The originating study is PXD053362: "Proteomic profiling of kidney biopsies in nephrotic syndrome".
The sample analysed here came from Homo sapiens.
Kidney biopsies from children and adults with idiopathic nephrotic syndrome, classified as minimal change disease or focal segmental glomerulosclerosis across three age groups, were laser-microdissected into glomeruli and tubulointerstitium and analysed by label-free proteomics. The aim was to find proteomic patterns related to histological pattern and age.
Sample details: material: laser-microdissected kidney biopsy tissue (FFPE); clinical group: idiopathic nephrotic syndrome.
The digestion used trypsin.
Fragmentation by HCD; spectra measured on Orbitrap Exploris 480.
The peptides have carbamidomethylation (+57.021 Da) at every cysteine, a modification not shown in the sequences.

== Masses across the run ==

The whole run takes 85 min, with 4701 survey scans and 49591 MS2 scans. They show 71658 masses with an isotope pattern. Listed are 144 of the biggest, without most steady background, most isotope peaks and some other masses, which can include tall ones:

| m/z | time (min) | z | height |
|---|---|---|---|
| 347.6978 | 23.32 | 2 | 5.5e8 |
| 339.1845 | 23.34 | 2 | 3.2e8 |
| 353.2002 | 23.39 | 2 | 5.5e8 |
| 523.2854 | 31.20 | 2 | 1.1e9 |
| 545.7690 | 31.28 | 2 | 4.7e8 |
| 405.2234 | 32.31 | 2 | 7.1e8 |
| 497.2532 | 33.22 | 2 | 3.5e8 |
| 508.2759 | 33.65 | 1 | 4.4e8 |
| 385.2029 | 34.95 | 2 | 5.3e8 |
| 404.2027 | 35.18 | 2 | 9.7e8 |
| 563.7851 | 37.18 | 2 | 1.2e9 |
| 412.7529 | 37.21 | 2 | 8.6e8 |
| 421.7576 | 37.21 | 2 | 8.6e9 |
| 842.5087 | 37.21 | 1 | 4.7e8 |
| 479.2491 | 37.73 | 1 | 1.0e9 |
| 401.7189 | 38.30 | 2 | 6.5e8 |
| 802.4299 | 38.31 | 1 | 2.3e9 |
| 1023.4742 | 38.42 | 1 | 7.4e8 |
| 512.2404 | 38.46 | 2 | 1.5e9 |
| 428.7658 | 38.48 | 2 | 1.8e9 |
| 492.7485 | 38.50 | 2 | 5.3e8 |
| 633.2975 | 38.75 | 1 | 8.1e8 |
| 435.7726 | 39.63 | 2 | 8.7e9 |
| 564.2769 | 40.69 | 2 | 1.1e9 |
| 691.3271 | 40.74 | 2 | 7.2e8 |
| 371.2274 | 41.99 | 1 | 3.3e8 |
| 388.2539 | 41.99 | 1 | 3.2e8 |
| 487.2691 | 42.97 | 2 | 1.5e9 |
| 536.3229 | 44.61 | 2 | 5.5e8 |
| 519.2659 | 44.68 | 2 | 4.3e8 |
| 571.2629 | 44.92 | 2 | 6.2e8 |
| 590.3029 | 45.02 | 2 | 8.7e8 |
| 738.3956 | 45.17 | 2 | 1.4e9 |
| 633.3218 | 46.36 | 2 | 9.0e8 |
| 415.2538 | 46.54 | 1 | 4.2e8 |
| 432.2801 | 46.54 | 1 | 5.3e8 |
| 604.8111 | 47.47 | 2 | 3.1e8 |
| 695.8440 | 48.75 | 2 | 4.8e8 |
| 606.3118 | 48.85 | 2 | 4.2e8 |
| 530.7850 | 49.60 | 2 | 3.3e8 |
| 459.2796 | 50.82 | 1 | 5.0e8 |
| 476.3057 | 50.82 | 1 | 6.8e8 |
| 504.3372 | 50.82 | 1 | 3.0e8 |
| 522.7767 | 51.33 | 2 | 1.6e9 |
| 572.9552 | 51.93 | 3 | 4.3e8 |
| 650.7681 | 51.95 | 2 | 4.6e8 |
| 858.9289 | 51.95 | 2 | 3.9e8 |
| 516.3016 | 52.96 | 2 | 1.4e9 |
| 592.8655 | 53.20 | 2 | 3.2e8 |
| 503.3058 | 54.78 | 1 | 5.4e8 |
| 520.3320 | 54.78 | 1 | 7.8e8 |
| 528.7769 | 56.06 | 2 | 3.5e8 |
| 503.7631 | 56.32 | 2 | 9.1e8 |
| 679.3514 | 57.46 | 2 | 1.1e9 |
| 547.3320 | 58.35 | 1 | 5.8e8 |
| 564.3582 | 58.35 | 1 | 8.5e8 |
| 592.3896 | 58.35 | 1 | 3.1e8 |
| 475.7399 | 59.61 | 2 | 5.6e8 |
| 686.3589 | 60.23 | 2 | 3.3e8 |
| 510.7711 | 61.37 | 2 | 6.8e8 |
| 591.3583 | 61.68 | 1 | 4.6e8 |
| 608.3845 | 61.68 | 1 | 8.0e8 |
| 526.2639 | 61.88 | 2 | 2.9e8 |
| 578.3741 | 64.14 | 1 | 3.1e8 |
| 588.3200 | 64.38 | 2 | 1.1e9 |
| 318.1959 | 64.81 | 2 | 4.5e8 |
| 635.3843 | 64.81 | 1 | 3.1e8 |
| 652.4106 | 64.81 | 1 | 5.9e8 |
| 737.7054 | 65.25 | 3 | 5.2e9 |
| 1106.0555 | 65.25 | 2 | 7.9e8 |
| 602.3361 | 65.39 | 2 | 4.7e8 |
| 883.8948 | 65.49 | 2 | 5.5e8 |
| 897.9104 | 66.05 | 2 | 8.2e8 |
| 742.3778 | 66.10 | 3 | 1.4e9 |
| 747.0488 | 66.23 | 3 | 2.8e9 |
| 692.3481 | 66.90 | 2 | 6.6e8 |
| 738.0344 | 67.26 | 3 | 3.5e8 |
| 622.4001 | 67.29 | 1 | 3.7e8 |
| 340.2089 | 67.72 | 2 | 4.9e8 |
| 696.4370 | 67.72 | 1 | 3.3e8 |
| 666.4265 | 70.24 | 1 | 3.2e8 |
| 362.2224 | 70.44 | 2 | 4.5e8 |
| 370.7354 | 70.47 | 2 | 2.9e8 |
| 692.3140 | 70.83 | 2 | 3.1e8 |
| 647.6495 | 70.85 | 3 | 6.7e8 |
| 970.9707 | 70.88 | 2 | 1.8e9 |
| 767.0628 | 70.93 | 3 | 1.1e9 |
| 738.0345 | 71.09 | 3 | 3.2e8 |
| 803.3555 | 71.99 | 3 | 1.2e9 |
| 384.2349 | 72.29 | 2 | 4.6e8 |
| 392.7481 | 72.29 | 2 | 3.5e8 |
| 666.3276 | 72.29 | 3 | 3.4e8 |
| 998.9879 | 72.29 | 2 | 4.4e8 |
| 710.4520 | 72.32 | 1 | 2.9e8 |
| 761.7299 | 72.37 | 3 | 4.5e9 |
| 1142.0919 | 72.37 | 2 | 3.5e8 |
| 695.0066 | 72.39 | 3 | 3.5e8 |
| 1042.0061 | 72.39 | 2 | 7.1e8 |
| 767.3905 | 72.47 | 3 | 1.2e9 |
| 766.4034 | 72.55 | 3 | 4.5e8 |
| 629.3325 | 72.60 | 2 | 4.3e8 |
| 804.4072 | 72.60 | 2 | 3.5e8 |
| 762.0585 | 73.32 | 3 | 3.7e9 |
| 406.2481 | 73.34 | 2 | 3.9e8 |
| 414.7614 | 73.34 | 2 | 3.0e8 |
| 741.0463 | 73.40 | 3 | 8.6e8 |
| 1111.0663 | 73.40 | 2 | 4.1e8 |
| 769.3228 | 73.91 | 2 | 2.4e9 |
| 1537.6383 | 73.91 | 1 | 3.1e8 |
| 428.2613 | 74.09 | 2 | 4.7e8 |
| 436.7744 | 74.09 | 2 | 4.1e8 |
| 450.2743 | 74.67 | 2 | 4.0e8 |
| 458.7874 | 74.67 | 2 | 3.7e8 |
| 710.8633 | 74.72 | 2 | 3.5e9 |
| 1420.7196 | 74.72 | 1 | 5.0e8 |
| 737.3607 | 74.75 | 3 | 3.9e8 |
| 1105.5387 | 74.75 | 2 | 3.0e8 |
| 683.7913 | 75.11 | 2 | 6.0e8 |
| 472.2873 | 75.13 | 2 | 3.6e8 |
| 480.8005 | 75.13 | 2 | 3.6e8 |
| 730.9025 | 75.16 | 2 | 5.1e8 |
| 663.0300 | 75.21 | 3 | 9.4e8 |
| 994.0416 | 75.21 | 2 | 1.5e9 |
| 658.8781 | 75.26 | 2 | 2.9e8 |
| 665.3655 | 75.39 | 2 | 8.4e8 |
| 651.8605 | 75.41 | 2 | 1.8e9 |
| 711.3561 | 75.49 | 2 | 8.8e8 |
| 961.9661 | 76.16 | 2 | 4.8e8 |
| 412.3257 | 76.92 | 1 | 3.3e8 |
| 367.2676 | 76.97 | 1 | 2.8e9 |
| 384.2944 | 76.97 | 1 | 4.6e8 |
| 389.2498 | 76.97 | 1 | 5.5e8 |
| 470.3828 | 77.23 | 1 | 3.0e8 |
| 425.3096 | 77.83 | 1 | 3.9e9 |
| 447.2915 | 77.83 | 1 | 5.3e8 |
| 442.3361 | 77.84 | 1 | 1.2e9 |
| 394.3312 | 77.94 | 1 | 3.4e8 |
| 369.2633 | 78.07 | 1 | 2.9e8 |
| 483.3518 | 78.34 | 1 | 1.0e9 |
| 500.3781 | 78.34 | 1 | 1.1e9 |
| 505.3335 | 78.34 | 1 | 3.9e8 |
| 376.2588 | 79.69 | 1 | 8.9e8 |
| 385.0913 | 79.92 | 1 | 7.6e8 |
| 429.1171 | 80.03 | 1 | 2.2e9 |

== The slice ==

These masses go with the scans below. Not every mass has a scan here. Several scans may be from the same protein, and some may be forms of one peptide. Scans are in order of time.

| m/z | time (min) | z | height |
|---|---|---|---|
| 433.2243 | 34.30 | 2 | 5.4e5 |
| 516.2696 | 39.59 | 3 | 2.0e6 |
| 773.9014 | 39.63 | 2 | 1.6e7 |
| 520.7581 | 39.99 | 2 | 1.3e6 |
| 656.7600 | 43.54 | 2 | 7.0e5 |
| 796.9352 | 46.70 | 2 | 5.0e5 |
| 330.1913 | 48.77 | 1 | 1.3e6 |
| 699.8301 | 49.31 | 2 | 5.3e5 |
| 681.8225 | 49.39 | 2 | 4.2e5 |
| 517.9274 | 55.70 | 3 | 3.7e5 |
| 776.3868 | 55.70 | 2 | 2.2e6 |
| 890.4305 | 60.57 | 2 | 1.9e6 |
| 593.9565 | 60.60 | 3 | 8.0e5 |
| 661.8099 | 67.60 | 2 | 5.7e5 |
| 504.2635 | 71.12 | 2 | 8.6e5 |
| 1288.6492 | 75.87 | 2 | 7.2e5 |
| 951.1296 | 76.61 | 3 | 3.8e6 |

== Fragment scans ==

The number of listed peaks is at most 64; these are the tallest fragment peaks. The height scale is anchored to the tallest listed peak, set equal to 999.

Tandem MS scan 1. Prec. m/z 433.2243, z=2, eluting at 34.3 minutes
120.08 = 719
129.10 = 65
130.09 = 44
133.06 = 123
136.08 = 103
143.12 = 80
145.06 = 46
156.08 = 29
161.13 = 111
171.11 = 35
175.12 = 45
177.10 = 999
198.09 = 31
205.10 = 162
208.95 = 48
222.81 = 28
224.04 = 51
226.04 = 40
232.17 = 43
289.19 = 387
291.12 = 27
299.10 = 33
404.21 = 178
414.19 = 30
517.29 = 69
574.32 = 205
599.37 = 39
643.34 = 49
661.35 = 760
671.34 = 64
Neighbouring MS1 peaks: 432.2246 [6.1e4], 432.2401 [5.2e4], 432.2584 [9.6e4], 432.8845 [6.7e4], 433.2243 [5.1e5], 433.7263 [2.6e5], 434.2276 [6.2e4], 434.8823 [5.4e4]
Sequence: unknown

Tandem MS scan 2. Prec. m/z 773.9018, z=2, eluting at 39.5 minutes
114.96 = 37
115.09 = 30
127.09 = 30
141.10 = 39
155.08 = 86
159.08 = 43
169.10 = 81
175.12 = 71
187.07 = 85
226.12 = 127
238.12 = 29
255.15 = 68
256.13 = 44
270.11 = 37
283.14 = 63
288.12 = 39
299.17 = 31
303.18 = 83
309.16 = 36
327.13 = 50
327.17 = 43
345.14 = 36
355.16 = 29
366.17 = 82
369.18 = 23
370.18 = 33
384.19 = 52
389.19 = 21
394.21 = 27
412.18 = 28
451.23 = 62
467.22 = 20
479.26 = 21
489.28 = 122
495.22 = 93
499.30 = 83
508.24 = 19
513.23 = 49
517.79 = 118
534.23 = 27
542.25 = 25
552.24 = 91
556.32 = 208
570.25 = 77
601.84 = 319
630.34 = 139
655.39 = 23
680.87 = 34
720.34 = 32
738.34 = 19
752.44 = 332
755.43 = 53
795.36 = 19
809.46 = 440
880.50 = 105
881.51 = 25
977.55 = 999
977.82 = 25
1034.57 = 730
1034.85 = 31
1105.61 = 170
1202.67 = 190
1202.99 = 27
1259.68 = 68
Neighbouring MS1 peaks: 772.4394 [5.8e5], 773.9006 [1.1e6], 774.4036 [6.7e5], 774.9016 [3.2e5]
Sequence: GETGPAGPAGPVGPVGAR [high, 99%]
From: Collagen alpha-1(I) chain (COL1A1, P02452)
Peak annotations: 977.55 -> y11, 1034.57 -> y12, 809.46 -> y9, 752.44 -> y8, 601.84 -> y14++, 556.32 -> y6, 1202.67 -> y14, 1105.61 -> y13, 630.34 -> y15++, 226.12 -> GPA internal, 489.28 -> y11++, 517.79 -> y12++, 880.50 -> y10, 495.22 -> b6-H2O, 552.24 -> b7-H2O, 155.08 -> GP internal, 187.07 -> b2, 303.18 -> y3, 499.30 -> y5, 169.10 -> PA internal, 570.25 -> b7, 175.12 -> y1, 1259.68 -> y15, 283.14 -> GPAG internal, 451.23 -> PAGPAG internal, 327.13 -> b4-H2O, 513.23 -> b6, 256.13 -> TGP internal, 159.08 -> a2, 327.17 -> TGPA internal, 288.12 -> b3, 141.10 -> PA-CO internal, 270.11 -> b3-H2O, 345.14 -> b4, 680.87 -> y16++, 720.34 -> b9-H2O, 127.09 -> GP-CO internal, 238.12 -> TGP-H2O internal, 394.21 -> PAGPA internal, 542.25 -> a7, 655.39 -> y7, 479.26 -> PAGPVG internal, 795.36 -> b10, 738.34 -> b9

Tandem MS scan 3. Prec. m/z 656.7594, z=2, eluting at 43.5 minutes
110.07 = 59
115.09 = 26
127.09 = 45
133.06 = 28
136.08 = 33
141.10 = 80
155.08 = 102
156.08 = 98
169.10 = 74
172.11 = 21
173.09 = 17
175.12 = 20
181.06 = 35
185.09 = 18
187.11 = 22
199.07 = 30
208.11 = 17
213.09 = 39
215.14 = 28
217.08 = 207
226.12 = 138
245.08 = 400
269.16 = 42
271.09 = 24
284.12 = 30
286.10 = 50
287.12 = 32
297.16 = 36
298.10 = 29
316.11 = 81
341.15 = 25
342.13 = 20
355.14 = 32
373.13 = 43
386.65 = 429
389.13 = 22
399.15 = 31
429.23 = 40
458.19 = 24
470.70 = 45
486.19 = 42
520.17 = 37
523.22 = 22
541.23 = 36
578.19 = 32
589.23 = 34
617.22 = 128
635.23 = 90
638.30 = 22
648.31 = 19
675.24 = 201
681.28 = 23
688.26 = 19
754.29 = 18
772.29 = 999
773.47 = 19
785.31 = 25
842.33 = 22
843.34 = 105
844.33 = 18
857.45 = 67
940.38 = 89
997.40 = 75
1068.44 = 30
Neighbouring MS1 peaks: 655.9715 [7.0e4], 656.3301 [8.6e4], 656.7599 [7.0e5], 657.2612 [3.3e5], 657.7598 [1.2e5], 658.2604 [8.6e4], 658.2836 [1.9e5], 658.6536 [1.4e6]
Sequence: DEAGPAPPCMMH [high, 99%]
From: Tubulointerstitial nephritis antigen-like (TINAGL1, Q9GZM7)
Peak annotations: 772.29 -> y6, 386.65 -> y6++, 245.08 -> b2, 217.08 -> a2, 675.24 -> y5, 226.12 -> AGP internal, 617.22 -> PPCMM internal, 843.34 -> y7, 155.08 -> GP internal, 156.08 -> y1, 940.38 -> y8, 316.11 -> b3, 141.10 -> PA-CO internal, 997.40 -> y9, 169.10 -> PA internal, 110.07 -> imm. H, 470.70 -> y8++, 127.09 -> GP-CO internal, 373.13 -> b4, 486.19 -> PPCM internal, 520.17 -> PCMM internal, 297.16 -> AGPA internal, 541.23 -> b6, 355.14 -> PPC internal, 287.12 -> y2, 578.19 -> y4, 1068.44 -> y10, 298.10 -> b3-H2O, 523.22 -> b6-H2O, 389.13 -> PCM internal

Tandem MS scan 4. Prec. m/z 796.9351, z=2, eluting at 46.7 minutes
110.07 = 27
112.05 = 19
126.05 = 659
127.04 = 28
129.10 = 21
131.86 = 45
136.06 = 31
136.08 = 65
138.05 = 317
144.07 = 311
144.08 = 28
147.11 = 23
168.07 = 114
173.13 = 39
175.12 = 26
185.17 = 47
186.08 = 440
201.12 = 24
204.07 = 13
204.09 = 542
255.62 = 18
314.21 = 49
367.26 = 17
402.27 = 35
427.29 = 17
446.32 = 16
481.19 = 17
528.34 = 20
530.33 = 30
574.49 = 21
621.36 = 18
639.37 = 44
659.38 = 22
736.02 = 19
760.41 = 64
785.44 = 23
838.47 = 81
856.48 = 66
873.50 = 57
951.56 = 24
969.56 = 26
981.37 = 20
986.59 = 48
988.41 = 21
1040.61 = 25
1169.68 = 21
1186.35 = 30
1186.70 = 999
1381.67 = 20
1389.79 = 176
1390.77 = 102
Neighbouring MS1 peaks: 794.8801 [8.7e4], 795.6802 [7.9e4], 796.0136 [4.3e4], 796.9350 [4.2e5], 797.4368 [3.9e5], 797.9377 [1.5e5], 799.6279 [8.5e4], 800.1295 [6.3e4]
Sequence: SILLTEQALAK + O-linked sugar of composition HexNAc2 (+406.159 Da) (site open) [fairly high, 90%]
From: Extracellular glycoprotein lacritin (LACRT, Q9GZZ8)
Peak annotations: 1186.70 -> Y0, 204.09 -> HexNAc, 186.08 -> HexNAc-H2O, 138.05 -> HexNAc fragment, 144.07 -> HexNAc fragment, 1389.79 -> Y1, 168.07 -> HexNAc-2H2O, 838.47 -> b8-H2O, 856.48 -> b8, 760.41 -> y7, 873.50 -> y8, 314.21 -> b3, 986.59 -> y9, 639.37 -> b6-H2O, 173.13 -> a2, 402.27 -> y4, 530.33 -> y5, 969.56 -> b9, 1040.61 -> b10, 951.56 -> b9-H2O, 201.12 -> b2, 785.44 -> b7, 147.11 -> y1, 659.38 -> y6, 129.10 -> y1-H2O, 528.34 -> b5, 427.29 -> b4

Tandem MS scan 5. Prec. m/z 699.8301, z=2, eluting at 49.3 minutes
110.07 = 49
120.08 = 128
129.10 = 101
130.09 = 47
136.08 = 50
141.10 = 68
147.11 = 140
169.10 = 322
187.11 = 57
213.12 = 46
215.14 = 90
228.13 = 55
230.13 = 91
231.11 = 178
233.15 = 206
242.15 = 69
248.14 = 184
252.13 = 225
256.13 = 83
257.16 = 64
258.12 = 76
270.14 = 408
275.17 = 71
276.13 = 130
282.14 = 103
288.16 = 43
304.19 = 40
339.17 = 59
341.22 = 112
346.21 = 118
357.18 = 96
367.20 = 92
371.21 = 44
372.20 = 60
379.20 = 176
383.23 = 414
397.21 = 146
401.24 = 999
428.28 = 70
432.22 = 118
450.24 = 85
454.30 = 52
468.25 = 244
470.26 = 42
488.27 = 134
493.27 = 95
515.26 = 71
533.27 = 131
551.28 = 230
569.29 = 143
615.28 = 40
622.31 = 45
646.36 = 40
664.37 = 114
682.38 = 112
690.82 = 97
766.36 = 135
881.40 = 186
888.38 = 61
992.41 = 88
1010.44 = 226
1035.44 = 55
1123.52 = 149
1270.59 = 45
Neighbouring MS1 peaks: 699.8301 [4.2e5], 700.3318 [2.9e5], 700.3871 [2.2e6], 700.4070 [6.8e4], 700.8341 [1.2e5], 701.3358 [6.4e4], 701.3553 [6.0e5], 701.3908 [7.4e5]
Sequence: QFIEN[Deamidated]GSEFAQK [high, 99%]
From: Extracellular glycoprotein lacritin (LACRT, Q9GZZ8)
Peak annotations: 1010.44 -> y9, 881.40 -> y8, 248.14 -> a2, 1123.52 -> y10, 147.11 -> y1, 766.36 -> y7, 276.13 -> b2, 120.08 -> imm. F, 346.21 -> y3, 129.10 -> y1-H2O, 690.82 -> prec-H2O++, 493.27 -> y4, 258.12 -> b2-H2O, 275.17 -> y2, 257.16 -> y2-H2O, 888.38 -> b8-H2O, 372.20 -> b3-NH3, 1035.44 -> b9-H2O, 130.09 -> y1-NH3, 622.31 -> y5, 1270.59 -> y11, 371.21 -> b3-H2O, 615.28 -> b5-H2O

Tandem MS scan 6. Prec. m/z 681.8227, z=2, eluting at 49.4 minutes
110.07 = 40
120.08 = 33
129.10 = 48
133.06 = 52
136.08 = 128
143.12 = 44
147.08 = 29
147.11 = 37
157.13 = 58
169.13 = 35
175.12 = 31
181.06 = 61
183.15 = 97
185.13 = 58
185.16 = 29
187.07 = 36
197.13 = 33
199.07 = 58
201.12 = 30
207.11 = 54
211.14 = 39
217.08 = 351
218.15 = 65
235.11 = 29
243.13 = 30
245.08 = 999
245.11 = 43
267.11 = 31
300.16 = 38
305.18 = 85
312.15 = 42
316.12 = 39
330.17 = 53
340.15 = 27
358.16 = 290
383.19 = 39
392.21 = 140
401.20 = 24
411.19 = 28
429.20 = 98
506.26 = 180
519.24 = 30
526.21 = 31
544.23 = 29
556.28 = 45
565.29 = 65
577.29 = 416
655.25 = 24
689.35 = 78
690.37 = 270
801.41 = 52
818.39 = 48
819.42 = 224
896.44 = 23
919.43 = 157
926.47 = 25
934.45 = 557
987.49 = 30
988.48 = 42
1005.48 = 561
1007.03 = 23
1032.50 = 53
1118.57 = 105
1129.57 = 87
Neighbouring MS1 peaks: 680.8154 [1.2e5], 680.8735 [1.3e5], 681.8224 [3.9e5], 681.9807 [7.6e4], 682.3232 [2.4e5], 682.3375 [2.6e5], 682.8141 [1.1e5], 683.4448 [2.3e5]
Sequence: no peptide assigned

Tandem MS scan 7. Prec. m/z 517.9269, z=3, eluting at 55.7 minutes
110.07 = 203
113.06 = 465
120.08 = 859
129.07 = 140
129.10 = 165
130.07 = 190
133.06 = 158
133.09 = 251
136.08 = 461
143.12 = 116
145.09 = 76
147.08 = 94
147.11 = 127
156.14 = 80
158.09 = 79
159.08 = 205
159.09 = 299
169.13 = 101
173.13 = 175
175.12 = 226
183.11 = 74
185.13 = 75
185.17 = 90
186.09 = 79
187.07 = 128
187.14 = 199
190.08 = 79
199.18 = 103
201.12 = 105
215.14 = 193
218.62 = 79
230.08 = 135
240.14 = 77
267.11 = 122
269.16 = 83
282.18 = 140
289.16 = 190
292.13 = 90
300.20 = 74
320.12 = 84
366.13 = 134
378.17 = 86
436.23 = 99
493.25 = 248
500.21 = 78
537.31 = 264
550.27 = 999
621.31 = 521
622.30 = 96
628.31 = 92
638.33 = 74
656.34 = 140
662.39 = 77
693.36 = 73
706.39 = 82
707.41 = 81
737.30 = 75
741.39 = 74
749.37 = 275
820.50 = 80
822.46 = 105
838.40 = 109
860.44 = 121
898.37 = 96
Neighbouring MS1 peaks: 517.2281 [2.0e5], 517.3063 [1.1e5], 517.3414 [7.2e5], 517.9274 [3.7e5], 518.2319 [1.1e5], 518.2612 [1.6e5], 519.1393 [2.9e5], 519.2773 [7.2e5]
Sequence: ISVAGGGGGFGAAGGFGGR [high, 99%]
From: Keratin, type II cytoskeletal 2 epidermal (KRT2, P35908) (or a close relative), a common contaminant
Peak annotations: 550.27 -> y6, 120.08 -> imm. F, 621.31 -> y7, 749.37 -> y9, 493.25 -> y5, 175.12 -> y1, 289.16 -> y3, 173.13 -> a2, 282.18 -> b3-H2O, 656.34 -> b9, 129.07 -> AG internal, 860.44 -> b11, 201.12 -> b2, 436.23 -> y4, 158.09 -> y1-NH3, 218.62 -> y4++, 186.09 -> AGG internal, 145.09 -> y3++, 638.33 -> b9-H2O, 300.20 -> b3, 183.11 -> b2-H2O

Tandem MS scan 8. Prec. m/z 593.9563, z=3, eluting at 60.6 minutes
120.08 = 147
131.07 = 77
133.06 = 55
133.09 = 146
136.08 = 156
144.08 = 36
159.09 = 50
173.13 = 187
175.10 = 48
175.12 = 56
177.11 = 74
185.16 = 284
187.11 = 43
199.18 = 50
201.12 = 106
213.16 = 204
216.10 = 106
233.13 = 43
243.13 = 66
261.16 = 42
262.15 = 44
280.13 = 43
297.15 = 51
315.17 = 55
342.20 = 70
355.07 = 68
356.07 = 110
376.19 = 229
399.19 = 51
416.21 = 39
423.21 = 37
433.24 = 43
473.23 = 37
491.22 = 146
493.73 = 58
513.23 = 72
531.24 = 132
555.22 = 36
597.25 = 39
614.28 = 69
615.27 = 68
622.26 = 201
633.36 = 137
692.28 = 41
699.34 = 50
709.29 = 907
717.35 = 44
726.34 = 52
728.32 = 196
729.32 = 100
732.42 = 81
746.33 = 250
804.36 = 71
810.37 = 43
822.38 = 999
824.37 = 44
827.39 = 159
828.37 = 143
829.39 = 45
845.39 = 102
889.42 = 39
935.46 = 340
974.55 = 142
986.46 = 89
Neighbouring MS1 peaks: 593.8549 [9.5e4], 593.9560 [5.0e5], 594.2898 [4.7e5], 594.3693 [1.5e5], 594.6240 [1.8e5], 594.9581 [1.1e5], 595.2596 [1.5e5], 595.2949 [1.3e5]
Sequence: QSVTDTNVILSMDNSR [high, 99%]
From: Keratin, type II cytoskeletal 2 epidermal (KRT2, P35908) (or a close relative), a common contaminant
Peak annotations: 822.38 -> y7, 709.29 -> y6, 935.46 -> y8, 185.16 -> VI-CO internal, 746.33 -> b7, 376.19 -> y3, 213.16 -> VI internal, 622.26 -> y5, 728.32 -> b7-H2O, 173.13 -> VT-CO internal, 827.39 -> b8-H2O, 491.22 -> y4, 828.37 -> b8-NH3, 531.24 -> b5, 201.12 -> VT internal, 216.10 -> b2, 845.39 -> b8, 729.32 -> b7-NH3, 513.23 -> b5-H2O, 804.36 -> y7-H2O, 614.28 -> b6-H2O, 615.27 -> b6-NH3, 175.12 -> y1, 315.17 -> b3, 399.19 -> b4-NH3, 297.15 -> b3-H2O, 262.15 -> y2, 187.11 -> SV internal, 692.28 -> y6-NH3, 416.21 -> b4

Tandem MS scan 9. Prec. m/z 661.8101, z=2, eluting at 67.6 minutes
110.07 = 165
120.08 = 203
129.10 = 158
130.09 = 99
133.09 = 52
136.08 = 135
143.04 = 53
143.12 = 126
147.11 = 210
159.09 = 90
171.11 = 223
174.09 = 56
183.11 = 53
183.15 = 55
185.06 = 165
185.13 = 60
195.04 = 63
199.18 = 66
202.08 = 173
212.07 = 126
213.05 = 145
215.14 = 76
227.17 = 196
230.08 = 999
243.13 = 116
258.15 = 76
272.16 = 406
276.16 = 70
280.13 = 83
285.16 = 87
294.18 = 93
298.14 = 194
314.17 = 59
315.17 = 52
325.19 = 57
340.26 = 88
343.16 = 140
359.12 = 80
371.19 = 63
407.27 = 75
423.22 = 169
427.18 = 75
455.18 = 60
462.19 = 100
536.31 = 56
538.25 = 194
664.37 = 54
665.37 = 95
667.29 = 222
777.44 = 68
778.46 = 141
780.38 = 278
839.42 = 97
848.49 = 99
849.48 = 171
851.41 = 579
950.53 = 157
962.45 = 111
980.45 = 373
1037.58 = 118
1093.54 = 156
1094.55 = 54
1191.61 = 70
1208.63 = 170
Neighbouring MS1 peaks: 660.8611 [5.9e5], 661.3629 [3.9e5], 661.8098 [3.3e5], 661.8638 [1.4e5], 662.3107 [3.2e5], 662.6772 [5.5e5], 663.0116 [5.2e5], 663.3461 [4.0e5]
Sequence: N[Deamidated]NLEALEDFEK [low, 50%]; alternatively NN[Deamidated]LEALEDFEK [low, 50%]
The fragments leave the site open.
From: Lipocalin-1 (LCN1, P31025) (or a close relative)
Peak annotations, taking the likeliest candidate: 230.08 -> b2, 851.41 -> y7, 980.45 -> y8, 780.38 -> y6, 667.29 -> y5, 147.11 -> y1, 120.08 -> imm. F, 538.25 -> y4, 202.08 -> a2, 423.22 -> y3, 129.10 -> y1-H2O, 1093.54 -> y9, 213.05 -> b2-NH3, 343.16 -> b3, 212.07 -> b2-H2O, 243.13 -> LE internal, 962.45 -> y8-H2O, 130.09 -> y1-NH3, 215.14 -> LE-CO internal, 258.15 -> y2-H2O, 276.16 -> y2, 455.18 -> b4-NH3, 185.13 -> AL internal, 314.17 -> LEA internal, 315.17 -> a3

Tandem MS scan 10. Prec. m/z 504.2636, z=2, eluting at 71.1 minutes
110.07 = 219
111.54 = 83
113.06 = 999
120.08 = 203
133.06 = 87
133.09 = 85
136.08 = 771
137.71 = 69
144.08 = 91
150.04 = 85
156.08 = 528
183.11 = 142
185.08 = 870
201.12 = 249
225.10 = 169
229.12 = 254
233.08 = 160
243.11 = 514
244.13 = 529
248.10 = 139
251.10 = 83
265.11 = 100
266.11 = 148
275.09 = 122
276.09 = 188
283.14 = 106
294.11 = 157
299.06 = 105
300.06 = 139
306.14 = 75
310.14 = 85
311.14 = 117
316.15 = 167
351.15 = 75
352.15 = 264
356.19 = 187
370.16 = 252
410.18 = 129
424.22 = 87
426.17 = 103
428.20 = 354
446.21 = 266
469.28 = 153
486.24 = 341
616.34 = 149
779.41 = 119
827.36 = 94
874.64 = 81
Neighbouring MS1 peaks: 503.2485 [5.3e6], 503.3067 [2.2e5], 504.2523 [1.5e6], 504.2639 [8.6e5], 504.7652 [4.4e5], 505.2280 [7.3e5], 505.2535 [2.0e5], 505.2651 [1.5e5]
Sequence: LDYFLLSH [high, 99%]
From: DNA repair nuclease/redox regulator APEX1 (APEX1, P27695)
Peak annotations: 136.08 -> imm. Y, 156.08 -> y1, 243.11 -> y2, 229.12 -> b2, 201.12 -> a2, 110.07 -> imm. H, 120.08 -> imm. F, 356.19 -> y3, 225.10 -> y2-H2O, 469.28 -> y4, 616.34 -> y5, 779.41 -> y6, 426.17 -> DYF internal, 424.22 -> YFL internal

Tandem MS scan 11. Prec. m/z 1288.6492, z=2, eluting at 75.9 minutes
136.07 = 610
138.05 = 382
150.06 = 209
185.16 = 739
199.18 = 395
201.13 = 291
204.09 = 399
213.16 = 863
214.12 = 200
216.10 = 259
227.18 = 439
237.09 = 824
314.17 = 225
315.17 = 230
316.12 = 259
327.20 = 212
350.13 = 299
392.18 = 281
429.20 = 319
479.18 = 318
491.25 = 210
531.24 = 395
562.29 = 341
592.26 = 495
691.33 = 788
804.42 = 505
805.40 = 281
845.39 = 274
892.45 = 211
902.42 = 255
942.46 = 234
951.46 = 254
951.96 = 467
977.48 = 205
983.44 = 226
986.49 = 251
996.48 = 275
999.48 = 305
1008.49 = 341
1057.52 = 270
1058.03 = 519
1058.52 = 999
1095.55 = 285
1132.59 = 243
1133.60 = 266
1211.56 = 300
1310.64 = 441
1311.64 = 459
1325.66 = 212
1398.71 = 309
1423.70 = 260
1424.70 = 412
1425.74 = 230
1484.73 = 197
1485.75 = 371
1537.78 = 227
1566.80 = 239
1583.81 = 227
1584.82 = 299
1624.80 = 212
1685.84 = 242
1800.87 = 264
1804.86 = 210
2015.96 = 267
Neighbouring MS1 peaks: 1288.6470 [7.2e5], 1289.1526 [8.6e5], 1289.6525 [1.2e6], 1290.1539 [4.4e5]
Sequence: VLYDAEISQIHQSVTDTNVILSM [high, 99%]
From: Keratin, type II cytoskeletal 2 epidermal (KRT2, P35908) (or a close relative), a common contaminant
Peak annotations: 213.16 -> b2, 237.09 -> y2, 691.33 -> b6, 185.16 -> a2, 136.07 -> imm. Y, 804.42 -> b7, 562.29 -> b5, 429.20 -> DAEI internal, 479.18 -> YDAE internal, 999.48 -> b18-NH3++, 350.13 -> YDA internal, 1584.82 -> b14 13C, 392.18 -> LYD internal, 1057.52 -> b19++, 1133.60 -> b10 13C, 316.12 -> DAE internal, 1132.59 -> b10, 1685.84 -> y15, 1566.80 -> b14-NH3, 942.46 -> b17-NH3++, 315.17 -> QSV internal, 1583.81 -> b14, 314.17 -> AEI internal, 327.20 -> NVI internal, 892.45 -> y8, 491.25 -> b4, 150.06 -> y1, 1484.73 -> b13

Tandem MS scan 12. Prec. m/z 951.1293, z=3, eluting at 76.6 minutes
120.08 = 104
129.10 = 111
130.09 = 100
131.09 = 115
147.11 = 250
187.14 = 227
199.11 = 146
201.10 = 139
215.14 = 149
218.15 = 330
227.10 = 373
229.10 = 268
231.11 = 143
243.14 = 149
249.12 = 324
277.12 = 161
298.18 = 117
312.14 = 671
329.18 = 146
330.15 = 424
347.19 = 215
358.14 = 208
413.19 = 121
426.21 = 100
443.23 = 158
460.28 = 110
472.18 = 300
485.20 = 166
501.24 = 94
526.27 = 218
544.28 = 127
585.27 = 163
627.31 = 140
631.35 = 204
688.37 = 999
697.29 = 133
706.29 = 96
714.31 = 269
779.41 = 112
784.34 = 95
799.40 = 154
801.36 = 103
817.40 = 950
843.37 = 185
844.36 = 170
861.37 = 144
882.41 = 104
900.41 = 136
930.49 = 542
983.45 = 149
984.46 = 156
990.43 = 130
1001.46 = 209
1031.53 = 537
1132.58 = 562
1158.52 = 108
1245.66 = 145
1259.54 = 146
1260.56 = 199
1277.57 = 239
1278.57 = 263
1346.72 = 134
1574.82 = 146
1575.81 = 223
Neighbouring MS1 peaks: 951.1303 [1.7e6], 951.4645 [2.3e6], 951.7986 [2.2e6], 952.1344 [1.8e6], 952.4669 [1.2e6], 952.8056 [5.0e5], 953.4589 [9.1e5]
Sequence: EFPEMNLESVTPMTLTTLEGGNLEAK [high, 99%]
From: Lipocalin-1 (LCN1, P31025)
Peak annotations: 688.37 -> y7, 817.40 -> y8, 312.14 -> TPM-H2O internal, 1132.58 -> y11, 930.49 -> y9, 1031.53 -> y10, 330.15 -> TPM internal, 227.10 -> PE internal, 218.15 -> y2, 249.12 -> a2, 472.18 -> PEMN internal, 714.31 -> PEMNLE internal, 229.10 -> PM internal, 1278.57 -> b11 13C, 147.11 -> y1, 1277.57 -> b11, 187.14 -> TL-CO internal, 347.19 -> y3, 631.35 -> y6, 1260.56 -> b11-NH3, 843.37 -> b7-H2O, 844.36 -> b7-NH3, 485.20 -> b4-H2O, 585.27 -> PEMNL internal, 277.12 -> b2, 443.23 -> PMTL internal, 799.40 -> y8-H2O, 243.14 -> LE internal, 215.14 -> TL internal, 329.18 -> y3-H2O, 1259.54 -> b11-H2O, 199.11 -> TP internal, 1574.82 -> y15, 1245.66 -> y12, 861.37 -> b7, 201.10 -> PM-CO internal, 1346.72 -> y13, 990.43 -> b8, 544.28 -> PMTLT internal, 298.18 -> VTP internal, 779.41 -> y15-NH3++, 129.10 -> y1-H2O, 460.28 -> y4, 1158.52 -> b10-H2O, 120.08 -> imm. F, 130.09 -> y1-NH3

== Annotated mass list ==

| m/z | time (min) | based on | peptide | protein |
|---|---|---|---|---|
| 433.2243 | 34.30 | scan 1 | unassigned | - |
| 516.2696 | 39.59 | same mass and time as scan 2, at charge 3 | GETGPAGPAGPVGPVGAR | COL1A1 |
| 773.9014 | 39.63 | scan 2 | GETGPAGPAGPVGPVGAR | COL1A1 |
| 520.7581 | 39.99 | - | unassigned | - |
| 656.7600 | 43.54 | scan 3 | DEAGPAPPCMMH | TINAGL1 |
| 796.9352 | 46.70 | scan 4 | SILLTEQALAK with O-linked sugar of composition HexNAc2 (+406.159 Da); the site is not settled | LACRT |
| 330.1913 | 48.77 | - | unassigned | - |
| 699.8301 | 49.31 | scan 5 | QFIEN[Deamidated]GSEFAQK | LACRT |
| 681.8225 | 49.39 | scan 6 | unassigned | - |
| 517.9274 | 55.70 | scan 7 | ISVAGGGGGFGAAGGFGGR | KRT2 (or a close relative), a contaminant |
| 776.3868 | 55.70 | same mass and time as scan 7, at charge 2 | ISVAGGGGGFGAAGGFGGR | KRT2 (or a close relative), a contaminant |
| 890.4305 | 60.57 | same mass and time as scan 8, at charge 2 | QSVTDTNVILSMDNSR | KRT2 (or a close relative), a contaminant |
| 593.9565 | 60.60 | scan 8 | QSVTDTNVILSMDNSR | KRT2 (or a close relative), a contaminant |
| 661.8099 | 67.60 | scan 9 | N[Deamidated]NLEALEDFEK (site uncertain) | LCN1 (or a close relative) |
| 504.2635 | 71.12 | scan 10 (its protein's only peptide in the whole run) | LDYFLLSH | APEX1 (rests on one peptide) |
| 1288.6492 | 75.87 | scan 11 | VLYDAEISQIHQSVTDTNVILSM | KRT2 (or a close relative), a contaminant |
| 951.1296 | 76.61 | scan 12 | EFPEMNLESVTPMTLTTLEGGNLEAK | LCN1 |

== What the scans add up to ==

- Scans 4 and 5: 2 peptides of Extracellular glycoprotein lacritin (LACRT, Q9GZZ8). These scans cover residues 91-101 and 115-126 of its 138 residues.
- Scans 7, 8 and 11: 3 peptides of Keratin, type II cytoskeletal 2 epidermal (KRT2, P35908), a common contaminant. These scans cover residues 74-92 and 315-341 of its 639 residues.
- Scans 9 and 12: 2 peptides of Lipocalin-1 (LCN1, P31025). These scans cover residues 45-70 and 140-150 of its 176 residues. 1 of the peptides could also come from a close relative.